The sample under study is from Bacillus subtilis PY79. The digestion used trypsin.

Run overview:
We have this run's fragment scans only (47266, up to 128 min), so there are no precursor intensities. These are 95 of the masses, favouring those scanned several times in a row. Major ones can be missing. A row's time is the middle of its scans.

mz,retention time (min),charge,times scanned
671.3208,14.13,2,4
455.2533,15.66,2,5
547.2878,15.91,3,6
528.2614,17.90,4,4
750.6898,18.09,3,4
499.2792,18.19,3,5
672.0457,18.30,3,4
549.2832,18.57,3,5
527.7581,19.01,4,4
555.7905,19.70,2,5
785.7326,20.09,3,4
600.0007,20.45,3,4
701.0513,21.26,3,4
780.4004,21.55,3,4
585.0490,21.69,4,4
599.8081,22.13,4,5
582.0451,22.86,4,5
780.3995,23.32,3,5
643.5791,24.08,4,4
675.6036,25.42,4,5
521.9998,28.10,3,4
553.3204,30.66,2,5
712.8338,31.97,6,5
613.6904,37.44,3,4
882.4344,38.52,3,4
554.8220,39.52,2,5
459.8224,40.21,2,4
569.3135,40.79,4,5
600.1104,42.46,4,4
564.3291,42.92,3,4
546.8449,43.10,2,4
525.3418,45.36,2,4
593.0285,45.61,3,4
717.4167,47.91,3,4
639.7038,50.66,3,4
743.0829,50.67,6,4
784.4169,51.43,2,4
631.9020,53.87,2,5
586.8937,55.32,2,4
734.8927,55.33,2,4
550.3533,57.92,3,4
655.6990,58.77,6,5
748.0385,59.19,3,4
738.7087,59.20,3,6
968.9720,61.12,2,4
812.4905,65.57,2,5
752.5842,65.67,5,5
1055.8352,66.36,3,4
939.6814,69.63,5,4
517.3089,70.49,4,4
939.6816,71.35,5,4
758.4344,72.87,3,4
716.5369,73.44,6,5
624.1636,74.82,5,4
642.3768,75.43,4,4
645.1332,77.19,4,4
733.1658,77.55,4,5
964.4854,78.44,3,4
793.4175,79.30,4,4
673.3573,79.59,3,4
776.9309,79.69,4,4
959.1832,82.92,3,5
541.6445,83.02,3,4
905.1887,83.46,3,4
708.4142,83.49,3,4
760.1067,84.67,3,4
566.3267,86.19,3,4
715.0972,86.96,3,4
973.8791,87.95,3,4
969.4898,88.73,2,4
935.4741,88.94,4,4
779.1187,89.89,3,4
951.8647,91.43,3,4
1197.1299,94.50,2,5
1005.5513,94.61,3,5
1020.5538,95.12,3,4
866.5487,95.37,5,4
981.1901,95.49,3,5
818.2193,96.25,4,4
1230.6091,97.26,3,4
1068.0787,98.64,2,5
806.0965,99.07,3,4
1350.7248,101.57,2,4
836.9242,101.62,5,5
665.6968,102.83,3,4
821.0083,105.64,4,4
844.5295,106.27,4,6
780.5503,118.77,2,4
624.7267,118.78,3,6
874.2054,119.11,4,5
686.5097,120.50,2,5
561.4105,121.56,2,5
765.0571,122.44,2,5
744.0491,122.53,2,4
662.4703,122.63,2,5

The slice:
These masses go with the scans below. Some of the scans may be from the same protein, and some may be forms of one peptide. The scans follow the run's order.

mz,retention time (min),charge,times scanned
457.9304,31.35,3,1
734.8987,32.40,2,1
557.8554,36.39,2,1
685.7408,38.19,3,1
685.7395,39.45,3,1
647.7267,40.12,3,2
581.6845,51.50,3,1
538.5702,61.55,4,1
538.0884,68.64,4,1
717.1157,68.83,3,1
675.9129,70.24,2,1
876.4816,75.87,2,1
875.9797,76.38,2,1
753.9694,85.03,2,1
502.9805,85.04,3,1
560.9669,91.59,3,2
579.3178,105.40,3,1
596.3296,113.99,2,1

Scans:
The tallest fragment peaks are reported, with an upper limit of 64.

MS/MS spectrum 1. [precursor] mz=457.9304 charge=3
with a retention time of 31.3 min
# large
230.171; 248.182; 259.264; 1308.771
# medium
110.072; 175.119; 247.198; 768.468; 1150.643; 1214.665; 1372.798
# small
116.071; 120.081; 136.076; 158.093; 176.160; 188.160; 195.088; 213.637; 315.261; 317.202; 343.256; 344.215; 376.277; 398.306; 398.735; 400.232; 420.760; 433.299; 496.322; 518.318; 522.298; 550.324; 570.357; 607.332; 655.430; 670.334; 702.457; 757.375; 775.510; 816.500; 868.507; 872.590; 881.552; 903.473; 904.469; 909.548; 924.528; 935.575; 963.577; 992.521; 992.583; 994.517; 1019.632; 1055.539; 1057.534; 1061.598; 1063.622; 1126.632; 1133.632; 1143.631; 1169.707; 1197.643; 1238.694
Interpreted peaks:
* 230.171 = cleaved tag
* 175.119 = y1
* 935.575 = a4
* 702.457 = b2
* 816.500 = b3
* 136.076 = imm Y
* 158.093 = y1-NH3
* 670.334 = y5
* 963.577 = b4
* 120.081 = imm F
* 1126.632 = b5
Plausible peptides:
1. [+229.1629]-K[+229.1629]DNFYAR (90%)
Source protein: Oligopeptidase PepF (pepF, O31605)

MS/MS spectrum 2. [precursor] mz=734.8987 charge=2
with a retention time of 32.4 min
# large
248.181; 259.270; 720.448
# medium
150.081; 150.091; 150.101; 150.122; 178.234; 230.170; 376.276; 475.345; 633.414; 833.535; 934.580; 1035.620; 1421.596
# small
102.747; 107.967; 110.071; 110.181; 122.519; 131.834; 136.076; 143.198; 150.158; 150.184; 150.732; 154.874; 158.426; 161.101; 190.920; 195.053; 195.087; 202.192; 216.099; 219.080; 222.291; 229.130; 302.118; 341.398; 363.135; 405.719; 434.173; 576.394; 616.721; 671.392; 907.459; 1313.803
Interpreted peaks:
* 720.448 = y5
* 376.276 = y1
* 230.170 = cleaved tag
* 633.414 = y4
* 934.580 = y7
* 833.535 = y6
* 475.345 = y2
* 1035.620 = y8
* 576.394 = y3
* 216.099 = b2
* 434.173 = b4
* 363.135 = b3
Plausible peptides:
1. NTM[+15.9949]ATTLSGTVK[+229.1629] (99%)
Source protein: Oligopeptidase PepF (pepF, O31605)

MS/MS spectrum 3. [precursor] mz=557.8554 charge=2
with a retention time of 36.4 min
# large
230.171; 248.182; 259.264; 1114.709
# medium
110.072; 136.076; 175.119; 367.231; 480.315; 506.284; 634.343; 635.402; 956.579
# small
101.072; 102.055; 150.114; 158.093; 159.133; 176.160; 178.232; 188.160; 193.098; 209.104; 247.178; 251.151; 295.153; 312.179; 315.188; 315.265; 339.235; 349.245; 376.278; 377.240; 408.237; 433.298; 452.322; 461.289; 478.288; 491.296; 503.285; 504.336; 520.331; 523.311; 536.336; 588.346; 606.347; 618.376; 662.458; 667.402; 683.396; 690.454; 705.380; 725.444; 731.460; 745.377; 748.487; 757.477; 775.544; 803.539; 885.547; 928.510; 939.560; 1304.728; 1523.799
Interpreted peaks:
* 230.171 = cleaved tag
* 1114.709 = precursor
* 635.402 = y5
* 480.315 = b2
* 367.231 = b1
* 175.119 = y1
* 110.072 = imm H
* 748.487 = y6
* 690.454 = b4
* 803.539 = b5
* 339.235 = a1
* 618.376 = y5-NH3
* 295.153 = y2-NH3
* 158.093 = y1-NH3
* 775.544 = a5
* 452.322 = a2
* 461.289 = PLLH internal
* 408.237 = y3-NH3
* 312.179 = y2
* 662.458 = a4
* 731.460 = y6-NH3
Plausible peptides:
1. [+229.1629]-HLPLLHR (70%)
Source protein: Oligopeptidase PepF (pepF, O31605), if the peptide is right

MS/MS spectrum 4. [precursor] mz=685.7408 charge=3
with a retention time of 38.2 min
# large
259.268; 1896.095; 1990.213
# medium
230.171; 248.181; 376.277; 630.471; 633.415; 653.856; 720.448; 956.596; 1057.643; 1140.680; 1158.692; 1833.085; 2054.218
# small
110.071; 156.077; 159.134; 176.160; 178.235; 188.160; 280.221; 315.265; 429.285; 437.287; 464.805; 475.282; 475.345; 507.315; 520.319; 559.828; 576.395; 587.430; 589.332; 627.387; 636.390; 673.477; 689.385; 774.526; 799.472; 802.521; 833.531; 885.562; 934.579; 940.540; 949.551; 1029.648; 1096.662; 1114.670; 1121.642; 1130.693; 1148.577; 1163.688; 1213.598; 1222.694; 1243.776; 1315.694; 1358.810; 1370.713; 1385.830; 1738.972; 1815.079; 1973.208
Against scan 2, this peptide measures about 586.42 Da heavier. Shared peaks include scan 2's y1, y2, y3, y4, y5, y6 and y7. Moved by the same mass: scan 2's b2 to 802.521 (b3 here), b3 to 949.551 (b4 here).
Interpreted peaks:
* 720.448 = y5
* 230.171 = cleaved tag
* 1057.643 = b6-CH4SO
* 376.277 = y1
* 1158.692 = b7-CH4SO
* 633.415 = y4
* 956.596 = b5-CH4SO
* 774.526 = a3
* 833.531 = y6
* 885.562 = b4-CH4SO
* 1121.642 = b6
* 934.579 = y7
* 1222.694 = b7
* 802.521 = b3
* 1358.810 = b9-CH4SO
* 475.345 = y2
* 673.477 = a2
* 949.551 = b4
* 576.395 = y3
* 587.430 = b1
* 475.282 = b4(2+)
Plausible peptides:
1. [+229.1629]-K[+229.1629]NTM[+15.9949]ATTLSGTVK[+229.1629] (99%)
Source protein: Oligopeptidase PepF (pepF, O31605)

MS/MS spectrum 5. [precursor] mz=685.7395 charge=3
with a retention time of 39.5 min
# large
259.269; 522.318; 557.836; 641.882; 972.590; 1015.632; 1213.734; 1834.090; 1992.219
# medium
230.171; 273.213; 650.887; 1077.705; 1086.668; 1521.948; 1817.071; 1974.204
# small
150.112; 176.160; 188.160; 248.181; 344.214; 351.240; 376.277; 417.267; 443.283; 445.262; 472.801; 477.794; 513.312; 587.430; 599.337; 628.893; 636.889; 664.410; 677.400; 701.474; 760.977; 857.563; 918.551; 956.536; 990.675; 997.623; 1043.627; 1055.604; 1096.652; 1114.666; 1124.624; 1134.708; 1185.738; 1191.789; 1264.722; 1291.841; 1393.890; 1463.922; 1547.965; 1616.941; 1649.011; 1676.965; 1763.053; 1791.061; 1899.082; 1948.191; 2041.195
Interpreted peaks:
* 230.171 = cleaved tag
* 1077.705 = y6
* 376.277 = y1
* 1463.922 = y10
* 990.675 = y5
* 344.214 = b1
* 664.410 = precursor-CH4SO(3+)
* 1291.841 = y8
* 445.262 = b2
* 417.267 = a2
* 599.337 = b4-CH4SO
Plausible peptides:
1. [+229.1629]-NTM[+15.9949]ATTLSGTVK[+229.1629]K[+229.1629] (90%)
Source protein: Oligopeptidase PepF (pepF, O31605)

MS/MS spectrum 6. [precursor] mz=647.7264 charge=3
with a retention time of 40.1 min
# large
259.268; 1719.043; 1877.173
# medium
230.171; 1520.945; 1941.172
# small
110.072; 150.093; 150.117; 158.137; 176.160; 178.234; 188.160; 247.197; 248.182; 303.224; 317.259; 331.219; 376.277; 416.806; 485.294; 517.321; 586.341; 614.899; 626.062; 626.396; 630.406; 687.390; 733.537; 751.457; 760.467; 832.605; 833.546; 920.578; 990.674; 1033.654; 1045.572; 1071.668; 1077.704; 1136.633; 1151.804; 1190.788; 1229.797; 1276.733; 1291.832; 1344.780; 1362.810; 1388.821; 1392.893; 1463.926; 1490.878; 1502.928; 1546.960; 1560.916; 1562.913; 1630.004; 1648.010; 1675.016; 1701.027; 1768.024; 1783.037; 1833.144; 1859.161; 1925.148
Compared with scan 5, this peptide measures about 114.04 Da lighter. Shared peaks include scan 5's y1, y5, y6, y8 and y10. Shifted by that mass: that scan's b2 to 331.219 (b1 here).
Interpreted peaks:
* 1941.172 = precursor
* 230.171 = cleaved tag
* 1077.704 = y6
* 1291.832 = y8
* 1546.960 = y11-CH4SO
* 626.396 = precursor-CH4SO(3+)
* 990.674 = y5
* 376.277 = y1
* 1190.788 = y7
* 1392.893 = y9
* 1463.926 = y10
* 331.219 = b1
* 303.224 = a1
* 733.537 = y2
* 687.390 = b5-CH4SO
* 416.806 = y3(2+)
* 586.341 = b4-CH4SO
* 1045.572 = b9-CH4SO
* 832.605 = y3
* 485.294 = b3-CH4SO
Plausible peptides:
1. [+229.1629]-TM[+15.9949]ATTLSGTVK[+229.1629]K[+229.1629] (90%)
Source protein: Oligopeptidase PepF (pepF, O31605)

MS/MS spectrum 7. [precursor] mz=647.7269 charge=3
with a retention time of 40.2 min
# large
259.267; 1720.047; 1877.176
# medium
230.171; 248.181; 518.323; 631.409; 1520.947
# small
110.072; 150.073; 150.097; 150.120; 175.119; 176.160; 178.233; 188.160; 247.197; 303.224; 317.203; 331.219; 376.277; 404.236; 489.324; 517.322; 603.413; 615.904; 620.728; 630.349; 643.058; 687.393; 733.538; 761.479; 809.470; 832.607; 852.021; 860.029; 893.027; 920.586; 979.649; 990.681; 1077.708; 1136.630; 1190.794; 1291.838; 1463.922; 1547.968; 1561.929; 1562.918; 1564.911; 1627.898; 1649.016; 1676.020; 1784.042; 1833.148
The same precursor as scan 6 and at about the same time. Shared peaks include scan 6's y1, y2, y3, y5, y6, y7, y8 and y10.
Interpreted peaks:
* 230.171 = cleaved tag
* 376.277 = y1
* 990.681 = y5
* 1291.838 = y8
* 1077.708 = y6
* 1463.922 = y10
* 303.224 = a1
* 733.538 = y2
* 331.219 = b1
* 1190.794 = y7
* 832.607 = y3
* 687.393 = b5-CH4SO
Plausible peptides:
1. [+229.1629]-TM[+15.9949]ATTLSGTVK[+229.1629]K[+229.1629] (90%)
Source protein: Oligopeptidase PepF (pepF, O31605)

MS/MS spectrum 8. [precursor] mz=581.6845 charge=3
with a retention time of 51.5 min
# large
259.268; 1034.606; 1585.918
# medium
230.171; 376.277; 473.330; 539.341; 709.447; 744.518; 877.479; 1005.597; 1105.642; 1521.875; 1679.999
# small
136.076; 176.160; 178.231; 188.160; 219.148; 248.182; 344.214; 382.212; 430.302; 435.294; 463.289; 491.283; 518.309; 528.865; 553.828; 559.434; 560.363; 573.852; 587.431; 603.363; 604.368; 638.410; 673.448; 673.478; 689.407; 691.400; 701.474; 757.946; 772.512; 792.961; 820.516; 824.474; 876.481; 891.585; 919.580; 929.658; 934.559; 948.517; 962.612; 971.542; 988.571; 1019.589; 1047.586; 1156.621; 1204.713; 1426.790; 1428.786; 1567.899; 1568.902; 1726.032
Interpreted peaks:
* 1034.606 = b5
* 230.171 = cleaved tag
* 1105.642 = b6
* 539.341 = y2
* 744.518 = a3
* 376.277 = y1
* 709.447 = y4
* 772.512 = b3
* 1204.713 = b7
* 891.585 = a4
* 701.474 = b2
* 638.410 = y3
* 919.580 = b4
* 824.474 = y5
* 673.478 = a2
* 587.431 = b1
* 559.434 = a1
* 1156.621 = y8
* 971.542 = y6
* 136.076 = imm Y
Plausible peptides:
1. [+229.1629]-K[+229.1629]NAFDAVYK[+229.1629] (99%)
Source protein: Oligopeptidase PepF (pepF, O31605)

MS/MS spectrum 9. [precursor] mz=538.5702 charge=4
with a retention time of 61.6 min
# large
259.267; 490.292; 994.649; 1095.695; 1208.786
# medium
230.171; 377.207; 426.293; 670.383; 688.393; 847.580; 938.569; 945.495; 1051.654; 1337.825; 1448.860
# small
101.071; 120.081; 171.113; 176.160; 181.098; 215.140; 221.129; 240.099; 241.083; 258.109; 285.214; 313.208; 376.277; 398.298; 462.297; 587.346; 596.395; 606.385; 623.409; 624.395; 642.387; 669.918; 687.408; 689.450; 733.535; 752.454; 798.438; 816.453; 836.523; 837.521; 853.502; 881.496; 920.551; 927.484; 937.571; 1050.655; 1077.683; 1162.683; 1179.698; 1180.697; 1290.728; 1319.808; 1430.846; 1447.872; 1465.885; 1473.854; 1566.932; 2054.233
Interpreted peaks: -
Plausible peptides: unassigned

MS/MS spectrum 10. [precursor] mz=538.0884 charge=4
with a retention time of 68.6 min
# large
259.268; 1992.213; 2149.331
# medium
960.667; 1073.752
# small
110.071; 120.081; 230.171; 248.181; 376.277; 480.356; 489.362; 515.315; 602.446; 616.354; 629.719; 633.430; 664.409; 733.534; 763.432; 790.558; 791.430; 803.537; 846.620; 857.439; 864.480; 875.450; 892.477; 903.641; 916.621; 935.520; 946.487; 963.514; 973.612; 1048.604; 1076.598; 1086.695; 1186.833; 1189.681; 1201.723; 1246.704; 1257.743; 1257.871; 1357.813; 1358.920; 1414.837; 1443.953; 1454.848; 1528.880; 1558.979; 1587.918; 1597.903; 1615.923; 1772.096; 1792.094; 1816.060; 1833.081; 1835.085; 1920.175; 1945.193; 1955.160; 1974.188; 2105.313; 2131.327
Interpreted peaks:
* 2149.331 = precursor
* 960.667 = y5
* 1073.752 = y6
* 230.171 = cleaved tag
* 963.514 = b6
* 376.277 = y1
* 1076.598 = b7
* 1246.704 = b9
* 1048.604 = a7
* 935.520 = a6
* 1189.681 = b8
* 946.487 = b6-NH3
* 1186.833 = y7
* 790.558 = y3
* 733.534 = y2
* 791.430 = b4
* 1257.871 = y8
* 892.477 = b5
* 1358.920 = y9
* 763.432 = a4
* 864.480 = a5
* 875.450 = b5-NH3
* 120.081 = imm F
* 515.315 = b2
* 903.641 = y4
Plausible peptides:
1. [+229.1629]-ERFETAILGLGK[+229.1629]K[+229.1629] (99%)
Source protein: 33 kDa chaperonin (hslO, P37565)

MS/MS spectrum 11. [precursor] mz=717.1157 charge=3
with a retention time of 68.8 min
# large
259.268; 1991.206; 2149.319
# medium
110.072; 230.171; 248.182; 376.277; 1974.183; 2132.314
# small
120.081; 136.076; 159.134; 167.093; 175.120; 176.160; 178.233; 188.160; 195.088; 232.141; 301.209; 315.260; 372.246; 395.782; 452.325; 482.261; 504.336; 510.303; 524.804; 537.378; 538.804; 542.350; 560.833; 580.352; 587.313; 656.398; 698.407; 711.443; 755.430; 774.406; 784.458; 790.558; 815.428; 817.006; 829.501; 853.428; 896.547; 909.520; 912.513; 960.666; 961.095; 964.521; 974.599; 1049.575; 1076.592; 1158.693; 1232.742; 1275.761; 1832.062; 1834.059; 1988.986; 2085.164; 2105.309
Same neutral mass as scan 10, at another charge and at about the same time. The peaks in common include scan 10's b7, y1, y3 and y5.
Interpreted peaks:
* 230.171 = cleaved tag
* 376.277 = y1
* 960.666 = y5
* 711.443 = precursor-NH3(3+)
* 120.081 = imm F
* 790.558 = y3
* 537.378 = y6(2+)
* 1076.592 = b7
* 482.261 = b6(2+)
* 452.325 = y4(2+)
* 774.406 = b4-NH3
* 395.782 = y3(2+)
* 538.804 = b7(2+)
Plausible peptides:
1. [+229.1629]-ERFETAILGLGK[+229.1629]K[+229.1629] (90%)
Source protein: 33 kDa chaperonin (hslO, P37565)

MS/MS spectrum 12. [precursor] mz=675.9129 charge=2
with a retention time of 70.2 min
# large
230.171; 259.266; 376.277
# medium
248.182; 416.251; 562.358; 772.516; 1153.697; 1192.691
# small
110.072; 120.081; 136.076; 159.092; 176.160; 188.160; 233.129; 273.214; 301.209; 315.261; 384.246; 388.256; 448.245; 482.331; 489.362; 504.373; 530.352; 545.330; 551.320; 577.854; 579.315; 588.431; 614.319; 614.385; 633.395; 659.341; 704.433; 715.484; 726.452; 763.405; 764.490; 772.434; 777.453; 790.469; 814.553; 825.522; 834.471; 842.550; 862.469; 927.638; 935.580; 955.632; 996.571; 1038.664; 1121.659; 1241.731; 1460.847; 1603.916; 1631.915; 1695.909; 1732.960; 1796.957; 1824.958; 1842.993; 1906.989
Interpreted peaks:
* 230.171 = cleaved tag
* 376.277 = y1
* 772.516 = y5
* 416.251 = b1
* 579.315 = b2
* 935.580 = y6
* 388.256 = a1
* 489.362 = y2
* 551.320 = a2
* 159.092 = imm W
* 862.469 = b5
* 834.471 = a5
* 763.405 = b4
* 136.076 = imm Y
* 588.431 = y3
Plausible peptides:
1. [+229.1629]-WYPSVIK[+229.1629] (95%)
Source protein: Phosphoribosylglycinamide formyltransferase (purN, P12040)

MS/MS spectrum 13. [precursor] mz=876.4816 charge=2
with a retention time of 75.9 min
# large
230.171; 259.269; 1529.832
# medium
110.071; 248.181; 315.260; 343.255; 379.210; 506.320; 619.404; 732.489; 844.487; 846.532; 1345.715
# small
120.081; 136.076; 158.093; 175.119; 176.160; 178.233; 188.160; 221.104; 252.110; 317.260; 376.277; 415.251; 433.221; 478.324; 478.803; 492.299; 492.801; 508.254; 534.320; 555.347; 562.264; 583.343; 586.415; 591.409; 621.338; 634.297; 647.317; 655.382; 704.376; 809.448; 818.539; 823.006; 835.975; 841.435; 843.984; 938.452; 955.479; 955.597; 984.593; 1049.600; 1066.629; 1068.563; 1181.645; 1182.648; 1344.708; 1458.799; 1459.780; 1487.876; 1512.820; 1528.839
Interpreted peaks:
* 230.171 = cleaved tag
* 844.487 = precursor-CH4SO(2+)+i
* 343.255 = b1
* 506.320 = b2
* 619.404 = b3
* 846.532 = b5
* 1345.715 = y11-CH4SO+i
* 315.260 = a1
* 110.071 = imm H
* 379.210 = y3
* 732.489 = b4
* 175.119 = y1
* 1068.563 = y9-CH4SO
* 1066.629 = b7-CH4SO
* 955.479 = y8-CH4SO
* 1182.648 = y10-CH4SO+i
* 478.324 = a2
* 704.376 = y6-CH4SO
* 841.435 = y7-CH4SO
* 591.409 = a3
* 1181.645 = y10-CH4SO
* 492.801 = b6(2+)+i
* 818.539 = a5
* 621.338 = y5
* 136.076 = imm Y
* 508.254 = y4
* 492.299 = b6(2+)
* 120.081 = imm F
* 1344.708 = y11-CH4SO
* 158.093 = y1-NH3
* 843.984 = precursor-CH4SO(2+)
Plausible peptides:
1. [+229.1629]-LYILNHM[+15.9949]LEGFR with an M+1 precursor (99%)
Source protein: Oligopeptidase PepF (pepF, O31605)

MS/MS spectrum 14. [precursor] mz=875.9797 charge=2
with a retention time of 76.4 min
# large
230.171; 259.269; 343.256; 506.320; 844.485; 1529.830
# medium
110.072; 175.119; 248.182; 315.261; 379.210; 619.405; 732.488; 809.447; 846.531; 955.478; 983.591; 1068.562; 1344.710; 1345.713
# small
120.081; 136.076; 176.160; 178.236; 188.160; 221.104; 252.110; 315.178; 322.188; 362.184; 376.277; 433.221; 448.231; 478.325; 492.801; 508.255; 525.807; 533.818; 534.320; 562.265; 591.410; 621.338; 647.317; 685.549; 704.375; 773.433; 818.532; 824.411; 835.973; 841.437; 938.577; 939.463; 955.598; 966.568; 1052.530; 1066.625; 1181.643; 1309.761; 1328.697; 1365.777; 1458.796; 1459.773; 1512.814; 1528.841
Interpreted peaks:
* 230.171 = cleaved tag
* 506.320 = b2
* 343.256 = b1
* 846.531 = b5
* 619.405 = b3
* 315.261 = a1
* 379.210 = y3
* 732.488 = b4
* 1345.713 = y11-CH4SO+i
* 983.591 = b6
* 110.072 = imm H
* 1344.710 = y11-CH4SO
* 1068.562 = y9-CH4SO
* 955.478 = y8-CH4SO
* 175.119 = y1
* 1181.643 = y10-CH4SO
* 591.410 = a3
* 841.437 = y7-CH4SO
* 478.325 = a2
* 704.375 = y6-CH4SO
* 621.338 = y5
* 955.598 = a6
* 1365.777 = b10-CH4SO
* 818.532 = a5
* 1066.625 = b7-CH4SO
* 966.568 = b6-NH3
* 508.255 = y4
* 136.076 = imm Y
* 120.081 = imm F
* 322.188 = y2
* 362.184 = y3-NH3
Plausible peptides:
1. [+229.1629]-LYILNHM[+15.9949]LEGFR (99%)
Source protein: Oligopeptidase PepF (pepF, O31605)

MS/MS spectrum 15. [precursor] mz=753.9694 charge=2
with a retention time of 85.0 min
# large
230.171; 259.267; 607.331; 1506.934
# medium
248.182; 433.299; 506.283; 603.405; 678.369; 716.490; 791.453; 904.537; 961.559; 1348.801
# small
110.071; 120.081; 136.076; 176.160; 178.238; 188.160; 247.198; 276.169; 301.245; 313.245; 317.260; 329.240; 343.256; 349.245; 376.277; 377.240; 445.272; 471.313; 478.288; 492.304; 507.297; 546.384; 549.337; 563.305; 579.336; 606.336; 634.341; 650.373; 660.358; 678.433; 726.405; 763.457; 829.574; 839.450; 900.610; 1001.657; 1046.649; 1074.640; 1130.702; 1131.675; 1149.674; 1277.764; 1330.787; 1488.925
Interpreted peaks:
* 1506.934 = precursor
* 607.331 = b3
* 230.171 = cleaved tag
* 678.369 = b4
* 791.453 = b5
* 603.405 = y4
* 716.490 = y5
* 433.299 = y2
* 961.559 = b7
* 506.283 = b2
* 904.537 = b6
* 829.574 = y6
* 376.277 = y1
* 377.240 = b1
* 1001.657 = y8
* 763.457 = a5
* 1130.702 = y9
* 650.373 = a4
* 349.245 = a1
* 478.288 = a2
* 900.610 = y7
* 546.384 = y3
* 1074.640 = b8
* 660.358 = b4-H2O
* 120.081 = imm F
* 579.336 = a3
* 1131.675 = b9
* 1046.649 = a8
Plausible peptides:
1. [+229.1629]-FETAILGLGK[+229.1629] (99%)
Source protein: 33 kDa chaperonin (hslO, P37565)

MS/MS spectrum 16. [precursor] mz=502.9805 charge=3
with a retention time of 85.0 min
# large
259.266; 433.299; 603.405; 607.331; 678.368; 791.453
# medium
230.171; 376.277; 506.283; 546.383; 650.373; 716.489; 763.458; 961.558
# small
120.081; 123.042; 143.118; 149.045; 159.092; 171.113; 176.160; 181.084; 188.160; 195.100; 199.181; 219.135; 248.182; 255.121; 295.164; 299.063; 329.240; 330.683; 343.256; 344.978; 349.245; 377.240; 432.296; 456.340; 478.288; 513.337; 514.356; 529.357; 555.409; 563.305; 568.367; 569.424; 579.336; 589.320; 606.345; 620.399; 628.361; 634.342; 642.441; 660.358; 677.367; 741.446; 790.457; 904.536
Same neutral mass as scan 15, in a different charge state and at about the same time. Shared peaks include that scan's b5, b6, b7, y1, y2, y3, y4 and y5.
Interpreted peaks:
* 678.368 = b4
* 433.299 = y2
* 791.453 = b5
* 603.405 = y4
* 607.331 = b3
* 230.171 = cleaved tag
* 961.558 = b7
* 650.373 = a4
* 376.277 = y1
* 546.383 = y3
* 763.458 = a5
* 506.283 = b2
* 716.489 = y5
* 660.358 = b4-H2O
* 589.320 = b3-H2O
* 904.536 = b6
* 143.118 = LG-CO internal
* 120.081 = imm F
* 377.240 = b1
* 579.336 = a3
* 171.113 = LG internal
* 529.357 = y3-NH3
* 478.288 = a2
* 349.245 = a1
Plausible peptides:
1. [+229.1629]-FETAILGLGK[+229.1629] (99%)
Source protein: 33 kDa chaperonin (hslO, P37565)

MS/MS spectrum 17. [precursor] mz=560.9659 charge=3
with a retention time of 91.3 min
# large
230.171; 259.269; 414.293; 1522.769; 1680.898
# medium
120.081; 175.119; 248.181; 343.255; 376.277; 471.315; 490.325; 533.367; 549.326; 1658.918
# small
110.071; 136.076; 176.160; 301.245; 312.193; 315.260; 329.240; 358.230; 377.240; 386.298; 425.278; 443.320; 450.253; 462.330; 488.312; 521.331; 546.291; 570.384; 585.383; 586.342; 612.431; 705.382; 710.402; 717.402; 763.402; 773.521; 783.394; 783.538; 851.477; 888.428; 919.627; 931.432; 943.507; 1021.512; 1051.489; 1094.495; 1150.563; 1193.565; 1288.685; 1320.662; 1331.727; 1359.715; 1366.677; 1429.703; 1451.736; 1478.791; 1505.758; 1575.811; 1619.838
Interpreted peaks: -
Plausible peptides: unidentified

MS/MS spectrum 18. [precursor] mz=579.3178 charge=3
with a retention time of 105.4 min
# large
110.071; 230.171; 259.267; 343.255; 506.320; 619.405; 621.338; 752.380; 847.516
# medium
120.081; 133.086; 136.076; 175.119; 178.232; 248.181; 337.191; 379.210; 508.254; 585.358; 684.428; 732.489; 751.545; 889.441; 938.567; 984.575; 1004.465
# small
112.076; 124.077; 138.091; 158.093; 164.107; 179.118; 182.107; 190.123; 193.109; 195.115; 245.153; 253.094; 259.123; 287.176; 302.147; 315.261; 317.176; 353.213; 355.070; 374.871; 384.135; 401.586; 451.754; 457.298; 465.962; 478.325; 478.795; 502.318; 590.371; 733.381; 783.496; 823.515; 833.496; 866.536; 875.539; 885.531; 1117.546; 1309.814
Compared with scan 14, the neutral mass is about 15.01 Da lighter. Shared peaks include scan 14's b1, b2, b3, b4, y1, y3, y4 and y5.
Interpreted peaks:
* 847.516 = b5
* 110.071 = imm H
* 621.338 = y5
* 752.380 = y6
* 506.320 = b2
* 619.405 = b3
* 343.255 = b1
* 230.171 = cleaved tag
* 984.575 = b6
* 379.210 = y3
* 175.119 = y1
* 732.489 = b4
* 120.081 = imm F
* 889.441 = y7
* 136.076 = imm Y
* 508.254 = y4
* 1004.465 = y8
* 315.261 = a1
* 478.325 = a2
* 158.093 = y1-NH3
* 384.135 = N[+0.9840]HM internal
* 253.094 = N[+0.9840]H internal
* 1117.546 = y9
Plausible peptides:
1. [+229.1629]-LYILN[+0.9840]HMLEGFR (99%)
Source protein: Oligopeptidase PepF (pepF, O31605)

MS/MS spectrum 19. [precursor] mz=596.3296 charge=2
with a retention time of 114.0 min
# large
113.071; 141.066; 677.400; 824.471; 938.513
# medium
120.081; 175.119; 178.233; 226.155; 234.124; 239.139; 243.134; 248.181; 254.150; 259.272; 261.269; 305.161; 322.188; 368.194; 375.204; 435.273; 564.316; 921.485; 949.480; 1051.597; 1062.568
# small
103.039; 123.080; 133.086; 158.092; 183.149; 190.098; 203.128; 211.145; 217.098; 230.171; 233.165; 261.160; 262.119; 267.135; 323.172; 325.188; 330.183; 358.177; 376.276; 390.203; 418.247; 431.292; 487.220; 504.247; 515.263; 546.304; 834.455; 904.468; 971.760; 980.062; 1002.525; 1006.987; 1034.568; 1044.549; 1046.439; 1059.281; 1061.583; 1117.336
Interpreted peaks: -
Plausible peptides: no peptide assigned

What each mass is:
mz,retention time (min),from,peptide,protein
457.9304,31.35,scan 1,[+229.1629]-K[+229.1629]DNFYAR,pepF
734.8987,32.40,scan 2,NTM[+15.9949]ATTLSGTVK[+229.1629],pepF
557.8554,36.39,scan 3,[+229.1629]-HLPLLHR (uncertain),"pepF, if the peptide is right"
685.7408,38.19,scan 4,[+229.1629]-K[+229.1629]NTM[+15.9949]ATTLSGTVK[+229.1629],pepF
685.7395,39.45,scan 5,[+229.1629]-NTM[+15.9949]ATTLSGTVK[+229.1629]K[+229.1629],pepF
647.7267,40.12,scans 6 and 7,[+229.1629]-TM[+15.9949]ATTLSGTVK[+229.1629]K[+229.1629],pepF
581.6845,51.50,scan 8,[+229.1629]-K[+229.1629]NAFDAVYK[+229.1629],pepF
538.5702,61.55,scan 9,unlabelled,-
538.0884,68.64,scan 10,[+229.1629]-ERFETAILGLGK[+229.1629]K[+229.1629],hslO
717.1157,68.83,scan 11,[+229.1629]-ERFETAILGLGK[+229.1629]K[+229.1629],hslO
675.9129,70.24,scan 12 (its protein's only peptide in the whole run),[+229.1629]-WYPSVIK[+229.1629],purN (rests on one peptide)
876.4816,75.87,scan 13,[+229.1629]-LYILNHM[+15.9949]LEGFR with an M+1 precursor,pepF
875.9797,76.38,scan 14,[+229.1629]-LYILNHM[+15.9949]LEGFR,pepF
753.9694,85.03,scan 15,[+229.1629]-FETAILGLGK[+229.1629],hslO
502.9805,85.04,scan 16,[+229.1629]-FETAILGLGK[+229.1629],hslO
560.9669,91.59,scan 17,unlabelled,-
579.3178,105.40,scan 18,[+229.1629]-LYILN[+0.9840]HMLEGFR,pepF
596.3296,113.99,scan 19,unlabelled,-

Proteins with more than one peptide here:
- Scans 1, 2, 4, 5, 6, 7, 8, 13, 14 and 18: 7 peptides of Oligopeptidase PepF (pepF, O31605). These scans cover residues 281-289, 295-314 and 509-520 of its 670 residues. Scan 3 may belong here too.
- Scans 10, 11, 15 and 16: 2 peptides of 33 kDa chaperonin (hslO, P37565). These scans cover residues 240-252 of its 291 residues.